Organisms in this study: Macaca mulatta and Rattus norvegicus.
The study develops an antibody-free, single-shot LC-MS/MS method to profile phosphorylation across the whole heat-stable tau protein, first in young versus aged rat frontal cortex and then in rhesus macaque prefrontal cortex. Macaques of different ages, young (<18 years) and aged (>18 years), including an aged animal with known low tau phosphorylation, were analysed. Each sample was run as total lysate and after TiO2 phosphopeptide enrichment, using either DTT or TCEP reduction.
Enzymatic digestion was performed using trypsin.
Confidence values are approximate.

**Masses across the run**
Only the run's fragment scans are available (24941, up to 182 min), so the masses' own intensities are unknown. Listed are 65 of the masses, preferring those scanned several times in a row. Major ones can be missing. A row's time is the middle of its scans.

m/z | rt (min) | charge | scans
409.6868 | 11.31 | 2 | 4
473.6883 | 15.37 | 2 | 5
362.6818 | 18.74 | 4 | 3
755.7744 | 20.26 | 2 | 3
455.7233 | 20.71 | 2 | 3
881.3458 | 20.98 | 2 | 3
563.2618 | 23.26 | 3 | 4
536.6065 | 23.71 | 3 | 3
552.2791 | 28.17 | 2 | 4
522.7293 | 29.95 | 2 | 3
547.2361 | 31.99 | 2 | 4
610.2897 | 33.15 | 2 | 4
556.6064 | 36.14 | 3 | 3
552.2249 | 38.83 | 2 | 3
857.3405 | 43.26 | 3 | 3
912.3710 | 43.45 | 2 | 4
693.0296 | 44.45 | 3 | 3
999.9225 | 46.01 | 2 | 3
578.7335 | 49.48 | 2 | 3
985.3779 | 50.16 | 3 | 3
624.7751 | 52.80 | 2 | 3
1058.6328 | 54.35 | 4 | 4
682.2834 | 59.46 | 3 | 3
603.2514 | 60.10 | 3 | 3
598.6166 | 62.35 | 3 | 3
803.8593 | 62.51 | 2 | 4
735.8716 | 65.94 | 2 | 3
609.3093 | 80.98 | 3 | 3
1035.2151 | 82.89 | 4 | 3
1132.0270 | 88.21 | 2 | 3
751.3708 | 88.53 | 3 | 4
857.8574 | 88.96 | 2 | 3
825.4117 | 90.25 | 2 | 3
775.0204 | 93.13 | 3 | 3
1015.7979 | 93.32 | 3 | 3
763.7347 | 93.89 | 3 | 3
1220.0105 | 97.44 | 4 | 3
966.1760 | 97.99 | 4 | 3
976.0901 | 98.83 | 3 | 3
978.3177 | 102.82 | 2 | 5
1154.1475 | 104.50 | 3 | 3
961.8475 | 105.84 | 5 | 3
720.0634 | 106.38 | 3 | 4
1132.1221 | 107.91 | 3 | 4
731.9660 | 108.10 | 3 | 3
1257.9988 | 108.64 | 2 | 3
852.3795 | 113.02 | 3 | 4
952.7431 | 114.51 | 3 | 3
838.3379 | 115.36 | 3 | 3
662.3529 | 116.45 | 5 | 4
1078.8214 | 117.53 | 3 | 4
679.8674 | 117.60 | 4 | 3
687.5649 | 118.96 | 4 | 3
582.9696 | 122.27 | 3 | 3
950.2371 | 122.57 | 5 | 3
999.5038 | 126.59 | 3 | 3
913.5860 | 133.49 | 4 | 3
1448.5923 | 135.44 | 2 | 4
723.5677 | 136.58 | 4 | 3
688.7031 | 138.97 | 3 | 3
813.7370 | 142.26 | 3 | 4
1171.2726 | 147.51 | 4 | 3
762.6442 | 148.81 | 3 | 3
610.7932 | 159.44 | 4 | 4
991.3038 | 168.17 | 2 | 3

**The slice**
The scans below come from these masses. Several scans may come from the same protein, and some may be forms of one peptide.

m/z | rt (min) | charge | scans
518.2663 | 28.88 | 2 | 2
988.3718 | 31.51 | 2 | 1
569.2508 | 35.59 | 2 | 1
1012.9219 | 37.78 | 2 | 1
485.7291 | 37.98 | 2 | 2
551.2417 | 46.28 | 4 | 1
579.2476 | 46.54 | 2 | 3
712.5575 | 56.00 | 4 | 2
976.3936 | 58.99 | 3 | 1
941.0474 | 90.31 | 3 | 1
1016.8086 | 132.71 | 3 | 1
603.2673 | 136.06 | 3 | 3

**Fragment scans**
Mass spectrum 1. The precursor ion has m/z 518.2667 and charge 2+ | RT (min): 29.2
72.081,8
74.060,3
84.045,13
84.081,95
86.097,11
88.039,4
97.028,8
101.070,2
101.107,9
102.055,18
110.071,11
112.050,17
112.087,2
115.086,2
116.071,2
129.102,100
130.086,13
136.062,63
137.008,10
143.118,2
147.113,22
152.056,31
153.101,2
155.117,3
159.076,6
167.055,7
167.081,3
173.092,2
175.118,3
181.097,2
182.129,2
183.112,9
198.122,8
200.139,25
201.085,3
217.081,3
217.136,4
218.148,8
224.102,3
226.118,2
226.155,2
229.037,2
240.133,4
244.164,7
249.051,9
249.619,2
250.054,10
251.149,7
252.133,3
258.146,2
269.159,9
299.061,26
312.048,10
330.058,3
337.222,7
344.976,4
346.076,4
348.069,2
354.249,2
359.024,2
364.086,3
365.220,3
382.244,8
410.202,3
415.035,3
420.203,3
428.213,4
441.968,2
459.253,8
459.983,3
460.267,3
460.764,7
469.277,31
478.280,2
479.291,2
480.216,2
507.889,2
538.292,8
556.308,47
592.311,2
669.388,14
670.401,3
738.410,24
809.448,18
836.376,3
Assigned peaks: 84.081 = imm K-NH3 | 86.097 = imm L/I | 101.107 = a1 | 129.102 = y1-H2O | 130.086 = y1-NH3 | 147.113 = y1 | 182.129 = b2-H2O | 183.112 = b2-NH3 | 200.139 = b2 | 218.148 = y2 | 252.133 = internal PPG | 269.159 = b3-H3PO4 | 382.244 = b4-H3PO4 | 410.202 = internal PPGSA | 459.253 = y5 | 469.277 = parent-H3PO4^2 | 479.291 = b5-H3PO4 | 480.216 = b4 | 538.292 = y6-H2O | 556.308 = y6 | 669.388 = y7 | 738.410 = y8-H3PO4 | 809.448 = y9-H3PO4 | 836.376 = y8
Interpretation: KAS[Phospho]LPPGSAK
Confidence in the match: secure
Next best: -

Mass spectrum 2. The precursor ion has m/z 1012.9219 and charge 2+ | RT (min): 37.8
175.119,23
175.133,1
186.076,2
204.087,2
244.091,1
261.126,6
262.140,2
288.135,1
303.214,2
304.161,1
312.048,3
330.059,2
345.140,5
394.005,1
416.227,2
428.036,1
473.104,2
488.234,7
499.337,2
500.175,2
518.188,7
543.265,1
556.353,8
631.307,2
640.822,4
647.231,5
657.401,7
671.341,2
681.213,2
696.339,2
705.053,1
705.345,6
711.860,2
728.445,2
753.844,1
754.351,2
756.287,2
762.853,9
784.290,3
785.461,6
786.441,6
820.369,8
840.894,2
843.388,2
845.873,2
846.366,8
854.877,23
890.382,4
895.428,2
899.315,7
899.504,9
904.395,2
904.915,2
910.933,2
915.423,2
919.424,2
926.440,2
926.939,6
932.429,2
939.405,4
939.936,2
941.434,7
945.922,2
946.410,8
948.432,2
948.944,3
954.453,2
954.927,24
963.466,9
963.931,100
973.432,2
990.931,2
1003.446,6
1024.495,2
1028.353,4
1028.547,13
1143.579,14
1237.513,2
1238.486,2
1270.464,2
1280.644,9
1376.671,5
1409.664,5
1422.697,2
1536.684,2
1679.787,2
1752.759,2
Assigned peaks: 175.119 = y1 | 244.091 = internal EN | 288.135 = b3-H3PO4 | 303.214 = y2 | 499.337 = y4 | 518.188 = b5-H3PO4 | 556.353 = y5 | 640.822 = y12^2 | 647.231 = b6-H3PO4 | 657.401 = y6 | 696.339 = y13-H2O^2 | 705.345 = y13^2 | 728.445 = y7 | 753.844 = y14-H2O^2 | 754.351 = y14-NH3^2 | 762.853 = y14^2 | 784.290 = b7-H3PO4 | 785.461 = y8 | 820.369 = y15^2 | 854.877 = y16-H3PO4^2 | 890.382 = y17-H3PO4^2 | 899.315 = b8-H3PO4 | 899.504 = y9 | 939.405 = y17^2 | 963.931 = parent-H3PO4^2 | 1028.353 = b9-H3PO4 | 1028.547 = y10 | 1143.579 = y11 | 1270.464 = b12-H3PO4 | 1280.644 = y12 | 1409.664 = y13 | 1752.759 = b17-H3PO4
Interpretation: FAS[Phospho]DDEHDENGATGPVKR
Confidence in the match: secure
Next best: -

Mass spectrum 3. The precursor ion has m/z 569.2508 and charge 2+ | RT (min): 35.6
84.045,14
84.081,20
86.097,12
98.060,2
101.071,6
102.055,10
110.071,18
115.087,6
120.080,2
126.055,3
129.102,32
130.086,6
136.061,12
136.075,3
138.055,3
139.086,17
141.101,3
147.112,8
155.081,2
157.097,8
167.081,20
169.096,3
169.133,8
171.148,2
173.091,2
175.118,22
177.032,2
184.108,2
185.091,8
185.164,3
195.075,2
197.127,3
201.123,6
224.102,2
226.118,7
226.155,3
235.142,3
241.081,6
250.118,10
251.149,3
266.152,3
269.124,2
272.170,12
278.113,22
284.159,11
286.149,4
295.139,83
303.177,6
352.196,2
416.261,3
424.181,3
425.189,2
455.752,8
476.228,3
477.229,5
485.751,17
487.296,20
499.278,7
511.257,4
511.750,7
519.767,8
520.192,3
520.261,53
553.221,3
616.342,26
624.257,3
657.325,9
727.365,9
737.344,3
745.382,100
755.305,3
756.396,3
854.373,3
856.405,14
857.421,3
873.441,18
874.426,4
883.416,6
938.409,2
Assigned peaks: 84.045 = imm E-H2O | 86.097 = imm L/I | 101.071 = imm Q | 102.055 = imm E | 167.081 = b2-H3PO4 | 175.118 = y1 | 226.118 = internal PQ | 286.149 = y2-NH3 | 295.139 = b3-H3PO4 | 303.177 = y2 | 416.261 = y3 | 424.181 = b4-H3PO4 | 485.751 = y8^2 | 487.296 = y4 | 520.261 = parent-H3PO4^2 | 553.221 = b5-H3PO4 | 616.342 = y5 | 624.257 = b6-H3PO4 | 727.365 = y6-H2O | 737.344 = b7-H3PO4 | 745.382 = y6 | 873.441 = y7
Interpretation: S[Phospho]PQEEALQR
Confidence in the match: secure
Next best: -

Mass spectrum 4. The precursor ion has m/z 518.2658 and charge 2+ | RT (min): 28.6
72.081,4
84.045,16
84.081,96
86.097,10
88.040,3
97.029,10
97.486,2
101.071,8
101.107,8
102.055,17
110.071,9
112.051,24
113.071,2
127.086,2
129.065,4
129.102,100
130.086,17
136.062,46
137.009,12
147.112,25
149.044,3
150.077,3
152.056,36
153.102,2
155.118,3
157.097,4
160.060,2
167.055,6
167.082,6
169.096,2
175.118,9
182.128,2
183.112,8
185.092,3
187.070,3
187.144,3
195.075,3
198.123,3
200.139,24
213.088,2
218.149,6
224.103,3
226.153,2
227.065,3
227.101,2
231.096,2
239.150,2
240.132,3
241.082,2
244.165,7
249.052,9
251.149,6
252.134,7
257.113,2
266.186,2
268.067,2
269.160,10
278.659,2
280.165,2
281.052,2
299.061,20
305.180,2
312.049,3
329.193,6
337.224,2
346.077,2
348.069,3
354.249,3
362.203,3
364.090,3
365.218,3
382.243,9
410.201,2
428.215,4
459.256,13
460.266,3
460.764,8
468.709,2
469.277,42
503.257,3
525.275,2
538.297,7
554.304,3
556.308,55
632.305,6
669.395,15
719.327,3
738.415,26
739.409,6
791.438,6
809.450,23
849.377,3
The same precursor as scan 1. The peaks in common include scan 1's b2, y1, y2, y5, y6 and y7.
Assigned peaks: 84.081 = imm K-NH3 | 86.097 = imm L/I | 101.107 = a1 | 129.102 = y1-H2O | 130.086 = y1-NH3 | 147.112 = y1 | 182.128 = b2-H2O | 183.112 = b2-NH3 | 200.139 = b2 | 218.149 = y2 | 252.134 = internal PPG | 269.160 = b3-H3PO4 | 278.659 = y6^2 | 305.180 = y3 | 362.203 = y4 | 365.218 = internal LPPG | 382.243 = b4-H3PO4 | 410.201 = internal PPGSA | 459.256 = y5 | 469.277 = parent-H3PO4^2 | 538.297 = y6-H2O | 556.308 = y6 | 669.395 = y7 | 738.415 = y8-H3PO4 | 791.438 = b9-H3PO4 | 809.450 = y9-H3PO4
Interpretation: KAS[Phospho]LPPGSAK
Confidence in the match: secure
Next best: -

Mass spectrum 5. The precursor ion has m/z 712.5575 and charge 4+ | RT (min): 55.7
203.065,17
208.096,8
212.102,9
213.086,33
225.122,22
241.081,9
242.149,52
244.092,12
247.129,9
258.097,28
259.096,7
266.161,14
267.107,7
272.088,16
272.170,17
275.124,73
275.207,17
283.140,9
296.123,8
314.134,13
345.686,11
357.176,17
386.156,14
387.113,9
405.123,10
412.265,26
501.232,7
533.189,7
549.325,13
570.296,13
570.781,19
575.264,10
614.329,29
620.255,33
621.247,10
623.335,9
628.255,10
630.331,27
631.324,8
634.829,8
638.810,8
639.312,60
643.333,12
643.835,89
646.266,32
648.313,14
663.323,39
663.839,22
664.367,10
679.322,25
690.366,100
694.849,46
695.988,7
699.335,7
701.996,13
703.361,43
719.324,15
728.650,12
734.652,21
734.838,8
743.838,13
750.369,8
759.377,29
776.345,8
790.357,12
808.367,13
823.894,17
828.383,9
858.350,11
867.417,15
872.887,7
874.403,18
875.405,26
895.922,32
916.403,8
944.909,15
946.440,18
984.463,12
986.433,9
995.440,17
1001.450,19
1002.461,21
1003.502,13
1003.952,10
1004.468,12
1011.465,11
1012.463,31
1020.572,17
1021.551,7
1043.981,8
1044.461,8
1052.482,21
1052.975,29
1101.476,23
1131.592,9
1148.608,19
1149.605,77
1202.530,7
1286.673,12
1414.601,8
Assigned peaks: 225.122 = b2-NH3 | 242.149 = b2 | 272.170 = y2 | 296.123 = internal PDT-H2O | 314.134 = internal PDT | 345.686 = y6^2 | 357.176 = b3 | 405.123 = internal DSSD | 628.255 = b6-H2O | 630.331 = y12-H3PO4^2 | 646.266 = b6 | 679.322 = y12^2 | 690.366 = y6 | 694.849 = y13-H3PO4^2 | 734.652 = y20^3 | 734.838 = y13-H2O^2 | 743.838 = y13^2 | 808.367 = y14^2 | 823.894 = y15-H3PO4^2 | 858.350 = b8 | 867.417 = y16-H3PO4^2 | 872.887 = y15^2 | 895.922 = y17-H3PO4^2 | 916.403 = y16^2 | 944.909 = y17^2 | 946.440 = y18-H3PO4^2 | 986.433 = y18-H2O^2 | 995.440 = y18^2 | 1003.952 = y19-H3PO4^2 | 1052.482 = y20-H3PO4^2 | 1052.975 = y20-H3PO4^2 isotope | 1101.476 = y20^2
Interpretation: LQDSSDPDTGSEEEGSSRLS[Phospho]PPHSPR
Confidence in the match: uncertain
Next best: LQDSSDPDTGSEEEGSS[Phospho]RLSPPHSPR [outside chance]; LQDSSDPDTGSEEEGS[Phospho]SRLSPPHSPR [outside chance]

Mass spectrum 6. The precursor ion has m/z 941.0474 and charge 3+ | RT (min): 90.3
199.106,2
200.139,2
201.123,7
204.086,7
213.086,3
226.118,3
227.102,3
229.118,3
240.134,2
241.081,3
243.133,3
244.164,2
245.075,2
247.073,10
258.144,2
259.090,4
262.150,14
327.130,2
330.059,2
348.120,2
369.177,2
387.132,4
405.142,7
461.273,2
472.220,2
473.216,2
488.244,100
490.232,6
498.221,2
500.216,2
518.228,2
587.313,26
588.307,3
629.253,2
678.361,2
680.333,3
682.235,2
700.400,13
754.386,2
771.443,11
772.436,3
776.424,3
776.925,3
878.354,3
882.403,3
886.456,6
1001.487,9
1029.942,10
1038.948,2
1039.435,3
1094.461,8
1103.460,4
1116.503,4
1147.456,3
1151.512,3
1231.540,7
Assigned peaks: 199.106 = internal PE-CO | 201.123 = internal DL-CO | 227.102 = internal PE | 229.118 = internal DL | 240.134 = internal EK-H2O | 241.081 = internal EE-H2O | 243.133 = internal LE | 247.073 = internal MD | 258.144 = internal EK | 259.090 = internal EE | 262.150 = y2 | 348.120 = internal TMD | 387.132 = b4-H2O | 405.142 = b4 | 488.244 = y4 | 490.232 = a5 | 500.216 = b5-H2O | 518.228 = b5 | 587.313 = y5 | 629.253 = b6-H2O | 700.400 = y6 | 886.456 = y8 | 1001.487 = y9 | 1038.948 = y19-H3PO4^2 | 1103.460 = y20-H3PO4^2 | 1116.503 = y10 | 1231.540 = y11
Interpretation: GTMDLES[Phospho]SSSEEEKDDDDALVPESR
Confidence in the match: outside chance
Next best: GTMDLESS[Phospho]SSEEEKDDDDALVPESR [outside chance]; GTMDLESSSS[Phospho]EEEKDDDDALVPESR [outside chance]; GTMDLESSS[Phospho]SEEEKDDDDALVPESR [outside chance]

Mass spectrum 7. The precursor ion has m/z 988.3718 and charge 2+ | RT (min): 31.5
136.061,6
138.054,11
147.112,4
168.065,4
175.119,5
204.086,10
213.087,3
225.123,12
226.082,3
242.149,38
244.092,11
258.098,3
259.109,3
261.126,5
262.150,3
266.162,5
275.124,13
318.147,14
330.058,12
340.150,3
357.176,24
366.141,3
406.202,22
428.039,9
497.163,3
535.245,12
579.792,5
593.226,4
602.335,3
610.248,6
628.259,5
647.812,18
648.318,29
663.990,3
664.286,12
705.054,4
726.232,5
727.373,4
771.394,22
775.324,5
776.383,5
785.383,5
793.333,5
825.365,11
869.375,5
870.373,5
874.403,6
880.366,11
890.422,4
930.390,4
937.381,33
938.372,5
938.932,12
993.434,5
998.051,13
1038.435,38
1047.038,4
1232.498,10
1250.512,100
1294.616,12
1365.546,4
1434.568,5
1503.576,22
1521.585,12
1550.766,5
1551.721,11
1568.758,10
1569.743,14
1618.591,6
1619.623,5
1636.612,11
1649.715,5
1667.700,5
Assigned peaks: 175.119 = y1 | 213.087 = internal DP | 225.123 = b2-NH3 | 242.149 = b2 | 244.092 = internal QD | 262.150 = y2 | 340.150 = b3-NH3 | 357.176 = b3 | 406.202 = y4 | 535.245 = y5 | 628.259 = b6-H3PO4 | 664.286 = y6 | 726.232 = b6 | 775.324 = y7-H2O | 793.333 = y7 | 880.366 = y8 | 937.381 = y9 | 1038.435 = y10 | 1232.498 = y12-H2O | 1250.512 = y12 | 1365.546 = y13 | 1434.568 = y14-H3PO4 | 1521.585 = y15-H3PO4 | 1636.612 = y16-H3PO4
Interpretation: LQDSS[Phospho]DPDTGSEEEGSSR
Confidence in the match: favoured
Next best: LQDS[Phospho]SDPDTGSEEEGSSR [outside chance]

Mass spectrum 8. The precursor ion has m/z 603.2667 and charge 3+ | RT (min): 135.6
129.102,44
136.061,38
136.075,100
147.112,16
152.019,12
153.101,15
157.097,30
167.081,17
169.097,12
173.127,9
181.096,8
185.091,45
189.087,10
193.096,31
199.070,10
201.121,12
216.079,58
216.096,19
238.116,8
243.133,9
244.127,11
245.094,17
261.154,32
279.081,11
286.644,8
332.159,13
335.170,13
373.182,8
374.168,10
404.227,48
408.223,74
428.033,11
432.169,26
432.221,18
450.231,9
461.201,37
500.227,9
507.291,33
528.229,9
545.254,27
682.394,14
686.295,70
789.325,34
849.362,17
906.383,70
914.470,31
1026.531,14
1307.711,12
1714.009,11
Assigned peaks: nothing assigned
Interpretation: no peptide assigned

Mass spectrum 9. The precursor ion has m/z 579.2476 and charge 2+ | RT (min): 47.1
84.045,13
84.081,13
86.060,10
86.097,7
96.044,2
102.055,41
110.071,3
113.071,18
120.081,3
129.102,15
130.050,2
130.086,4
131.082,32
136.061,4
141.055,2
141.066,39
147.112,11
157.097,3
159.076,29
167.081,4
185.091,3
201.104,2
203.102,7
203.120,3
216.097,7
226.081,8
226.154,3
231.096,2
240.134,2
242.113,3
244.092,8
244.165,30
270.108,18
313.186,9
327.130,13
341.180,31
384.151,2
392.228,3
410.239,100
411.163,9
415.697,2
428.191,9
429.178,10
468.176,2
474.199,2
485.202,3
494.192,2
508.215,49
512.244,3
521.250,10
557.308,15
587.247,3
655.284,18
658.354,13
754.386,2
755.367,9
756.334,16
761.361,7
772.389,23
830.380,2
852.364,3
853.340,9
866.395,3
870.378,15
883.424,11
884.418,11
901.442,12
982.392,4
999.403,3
Assigned peaks: 84.045 = imm E-H2O | 84.081 = imm K-NH3 | 102.055 = imm E | 120.081 = imm F | 129.102 = y1-H2O | 130.086 = y1-NH3 | 131.082 = a2 | 141.066 = b2-H2O | 147.112 = y1 | 159.076 = b2 | 203.102 = internal TE-CO | 216.097 = internal NT | 226.081 = internal EN-H2O | 226.154 = y2-H2O | 231.096 = internal TE | 244.092 = internal EN | 244.165 = y2 | 270.108 = b3-H2O | 313.186 = y3-H3PO4 | 384.151 = b4-H2O | 410.239 = y4-H3PO4 | 411.163 = y3 | 485.202 = b5-H2O | 508.215 = y4 | 557.308 = y5-H3PO4 | 655.284 = y5 | 658.354 = y6-H3PO4 | 756.334 = y6 | 852.364 = y7-H2O | 853.340 = y7-NH3 | 870.378 = y7 | 901.442 = y8-H3PO4 | 982.392 = y8-NH3
Interpretation: GTENTFPS[Phospho]PK
Confidence in the match: secure
Next best: -

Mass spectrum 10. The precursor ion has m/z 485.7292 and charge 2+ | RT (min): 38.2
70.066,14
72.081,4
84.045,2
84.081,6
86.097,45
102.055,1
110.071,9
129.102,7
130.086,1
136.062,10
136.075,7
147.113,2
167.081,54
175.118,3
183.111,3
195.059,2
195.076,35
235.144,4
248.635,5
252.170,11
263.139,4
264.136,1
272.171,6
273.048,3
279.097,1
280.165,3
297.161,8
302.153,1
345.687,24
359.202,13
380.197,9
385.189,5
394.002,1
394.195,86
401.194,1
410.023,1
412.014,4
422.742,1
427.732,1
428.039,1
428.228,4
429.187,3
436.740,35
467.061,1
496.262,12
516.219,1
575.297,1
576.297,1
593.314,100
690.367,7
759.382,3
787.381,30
Assigned peaks: 70.066 = imm P | 86.097 = imm L/I | 110.071 = imm H | 175.118 = y1 | 183.111 = b2-H3PO4 | 248.635 = y4^2 | 272.171 = y2 | 280.165 = b3-H3PO4 | 297.161 = y5^2 | 345.687 = y6^2 | 359.202 = y3 | 380.197 = y7-H3PO4^2 | 429.187 = y7^2 | 436.740 = parent-H3PO4^2 | 496.262 = y4 | 593.314 = y5 | 690.367 = y6 | 759.382 = y7-H3PO4
Interpretation: LS[Phospho]PPHSPR
Confidence in the match: secure
Next best: -

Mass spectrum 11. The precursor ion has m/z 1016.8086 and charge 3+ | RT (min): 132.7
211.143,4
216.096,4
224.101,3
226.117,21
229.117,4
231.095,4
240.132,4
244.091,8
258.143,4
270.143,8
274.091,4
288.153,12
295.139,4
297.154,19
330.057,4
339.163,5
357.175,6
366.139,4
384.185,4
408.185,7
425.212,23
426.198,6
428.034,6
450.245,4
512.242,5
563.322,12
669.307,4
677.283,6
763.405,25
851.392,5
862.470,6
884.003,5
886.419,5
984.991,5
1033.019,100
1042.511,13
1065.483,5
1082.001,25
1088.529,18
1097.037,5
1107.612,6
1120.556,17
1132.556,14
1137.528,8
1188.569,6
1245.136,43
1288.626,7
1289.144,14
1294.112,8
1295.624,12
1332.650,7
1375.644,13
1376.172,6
Assigned peaks: 226.117 = internal PQ | 229.117 = internal EV | 270.143 = b3-H2O | 288.153 = b3 | 297.154 = internal PQA | 357.175 = b4-H2O | 384.185 = internal SPQA | 425.212 = internal PQAQ | 450.245 = y3 | 563.322 = y4 | 763.405 = y6 | 862.470 = y7 | 886.419 = b9 | 1033.019 = y18-H3PO4^2 | 1082.001 = y18^2 | 1097.037 = y19-H3PO4^2 | 1120.556 = y9 | 1132.556 = y20-H3PO4^2 | 1288.626 = y23-H3PO4^2 | 1294.112 = y22^2
Interpretation: SLSSSPQAQPPRPAELS[Phospho]DEEVAELFQR
Confidence in the match: probable
Next best: -

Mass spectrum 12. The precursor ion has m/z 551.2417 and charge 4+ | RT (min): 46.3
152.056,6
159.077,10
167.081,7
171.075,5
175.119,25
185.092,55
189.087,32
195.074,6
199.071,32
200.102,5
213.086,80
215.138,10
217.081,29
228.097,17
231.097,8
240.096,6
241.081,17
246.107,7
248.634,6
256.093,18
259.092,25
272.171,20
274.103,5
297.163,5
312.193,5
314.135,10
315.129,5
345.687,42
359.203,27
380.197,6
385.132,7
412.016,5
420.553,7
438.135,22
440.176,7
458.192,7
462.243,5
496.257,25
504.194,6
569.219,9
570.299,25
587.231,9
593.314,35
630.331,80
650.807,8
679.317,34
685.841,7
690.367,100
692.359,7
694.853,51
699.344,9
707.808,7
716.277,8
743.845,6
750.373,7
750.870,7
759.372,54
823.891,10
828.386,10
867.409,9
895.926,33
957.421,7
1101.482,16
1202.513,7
Relative to scan 10, this peptide measures about 1231.49 Da heavier. The peaks in common include scan 10's y2, y3, y4, y4^2, y5, y5^2, y6 and y6^2.
Assigned peaks: 159.077 = internal TG | 175.119 = y1 | 185.092 = a2 | 189.087 = internal DT-CO | 195.074 = b2-H2O | 199.071 = internal DT-H2O | 213.086 = b2 | 217.081 = internal DT | 228.097 = internal TGS-H2O | 231.097 = internal EE-CO | 241.081 = internal EE-H2O | 246.107 = internal TGS | 248.634 = y4^2 | 256.093 = internal DTG-H2O | 259.092 = internal EE | 272.171 = y2 | 274.103 = internal DTG | 297.163 = y5^2 | 314.135 = b3 | 345.687 = y6^2 | 359.203 = y3 | 380.197 = y7-H3PO4^2 | 440.176 = b5-H2O | 458.192 = b5 | 496.257 = y4 | 569.219 = b6-H2O | 587.231 = b6 | 593.314 = y5 | 630.331 = y12-H3PO4^2 | 650.807 = y11^2 | 679.317 = y12^2 | 690.367 = y6 | 694.853 = y13-H3PO4^2 | 707.808 = b14-H3PO4^2 | 716.277 = b7 | 743.845 = y13^2 | 759.372 = y14-H3PO4^2 | 823.891 = y15-H3PO4^2 | 867.409 = y16-H3PO4^2 | 895.926 = y17-H3PO4^2 | 1101.482 = parent^2
Interpretation: PDTGSEEEGSSRLS[Phospho]PPHSPR
Confidence in the match: probable
Next best: PDTGSEEEGS[Phospho]SRLSPPHSPR [outside chance]; PDTGSEEEGSS[Phospho]RLSPPHSPR [outside chance]

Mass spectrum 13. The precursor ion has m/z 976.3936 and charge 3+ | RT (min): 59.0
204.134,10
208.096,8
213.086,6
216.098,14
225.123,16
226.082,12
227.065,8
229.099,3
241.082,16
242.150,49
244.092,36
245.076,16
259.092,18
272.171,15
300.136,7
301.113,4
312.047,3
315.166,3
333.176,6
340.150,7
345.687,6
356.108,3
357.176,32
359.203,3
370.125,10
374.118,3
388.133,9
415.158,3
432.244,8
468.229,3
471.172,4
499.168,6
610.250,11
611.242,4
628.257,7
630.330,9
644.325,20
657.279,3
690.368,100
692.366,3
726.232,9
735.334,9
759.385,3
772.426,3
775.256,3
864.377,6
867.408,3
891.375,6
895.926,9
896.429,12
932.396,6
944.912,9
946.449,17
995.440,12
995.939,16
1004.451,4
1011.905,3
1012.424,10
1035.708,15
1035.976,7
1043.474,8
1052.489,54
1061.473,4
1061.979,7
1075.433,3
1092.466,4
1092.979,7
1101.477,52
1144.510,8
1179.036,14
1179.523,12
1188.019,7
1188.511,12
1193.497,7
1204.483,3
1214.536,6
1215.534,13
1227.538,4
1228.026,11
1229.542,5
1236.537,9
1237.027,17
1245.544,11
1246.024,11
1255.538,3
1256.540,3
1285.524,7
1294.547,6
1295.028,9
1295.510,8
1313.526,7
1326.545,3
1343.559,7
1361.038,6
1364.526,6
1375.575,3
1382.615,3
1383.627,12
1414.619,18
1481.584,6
Relative to scan 12, this peptide measures about 725.22 Da heavier. The peaks in common include scan 12's y2, y3, y6 and y6^2.
Assigned peaks: 213.086 = internal DP | 216.098 = internal QD-CO | 225.123 = b2-NH3 | 241.082 = internal EE-H2O | 242.150 = b2 | 244.092 = internal QD | 259.092 = internal EE | 272.171 = y2 | 340.150 = b3-NH3 | 345.687 = y6^2 | 357.176 = b3 | 359.203 = y3 | 370.125 = internal EEE-H2O | 388.133 = internal EEE | 499.168 = internal S[Phospho]PPH | 628.257 = b6-H3PO4 | 630.330 = y12-H3PO4^2 | 690.368 = y6 | 726.232 = b6 | 735.334 = y13-NH3^2 | 759.385 = y7-H3PO4 | 864.377 = y15-NH3^2 | 867.408 = y16-H3PO4^2 | 895.926 = y17-H3PO4^2 | 896.429 = y17-H3PO4^2 isotope | 944.912 = y17^2 | 946.449 = y18-H3PO4^2 | 995.440 = y18^2 | 995.939 = y18^2 isotope | 1052.489 = y20-H3PO4^2 | 1092.466 = y20-H2O^2 | 1101.477 = y20^2 | 1193.497 = y22-H3PO4^2
Interpretation: LQDSS[Phospho]DPDTGSEEEGSSRLS[Phospho]PPHSPR
Confidence in the match: favoured
Next best: LQDS[Phospho]SDPDTGSEEEGSSRLS[Phospho]PPHSPR [outside chance]

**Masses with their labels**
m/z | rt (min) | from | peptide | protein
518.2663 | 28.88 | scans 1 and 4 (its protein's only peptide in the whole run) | KAS[Phospho]LPPGSAK | Dedicator of cytokinesis 3 (G7ML55) (rests on one peptide)
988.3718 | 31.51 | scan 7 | LQDSS[Phospho]DPDTGSEEEGSSR (site uncertain) | ARHGEF2
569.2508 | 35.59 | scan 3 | S[Phospho]PQEEALQR | ARHGEF2
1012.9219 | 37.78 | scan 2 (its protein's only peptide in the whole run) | FAS[Phospho]DDEHDENGATGPVKR | SSB (rests on one peptide)
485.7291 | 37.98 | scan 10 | LS[Phospho]PPHSPR | ARHGEF2
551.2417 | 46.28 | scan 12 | PDTGSEEEGSSRLS[Phospho]PPHSPR (site uncertain) | ARHGEF2
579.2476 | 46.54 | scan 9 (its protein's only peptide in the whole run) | GTENTFPS[Phospho]PK | NDEL1 (rests on one peptide)
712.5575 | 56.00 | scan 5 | LQDSSDPDTGSEEEGSSRLS[Phospho]PPHSPR (site uncertain) | ARHGEF2
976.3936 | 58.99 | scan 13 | LQDSS[Phospho]DPDTGSEEEGSSRLS[Phospho]PPHSPR (uncertain) | ARHGEF2, if the peptide is right
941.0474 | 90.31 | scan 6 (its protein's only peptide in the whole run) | GTMDLES[Phospho]SSSEEEKDDDDALVPESR (site uncertain) | MIA3 (rests on one peptide)
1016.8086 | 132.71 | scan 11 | SLSSSPQAQPPRPAELS[Phospho]DEEVAELFQR | GRIP1-associated protein 1 (A0A8J8YEX6)
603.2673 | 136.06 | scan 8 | no label | -

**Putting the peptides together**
- Scans 3, 5, 7, 10 and 12: 5 peptides of Rho guanine nucleotide exchange factor 2 (ARHGEF2, F7BYT9). These scans cover residues 992-1000 and 1196-1221 of its 1245 residues. Scan 13 may belong here too.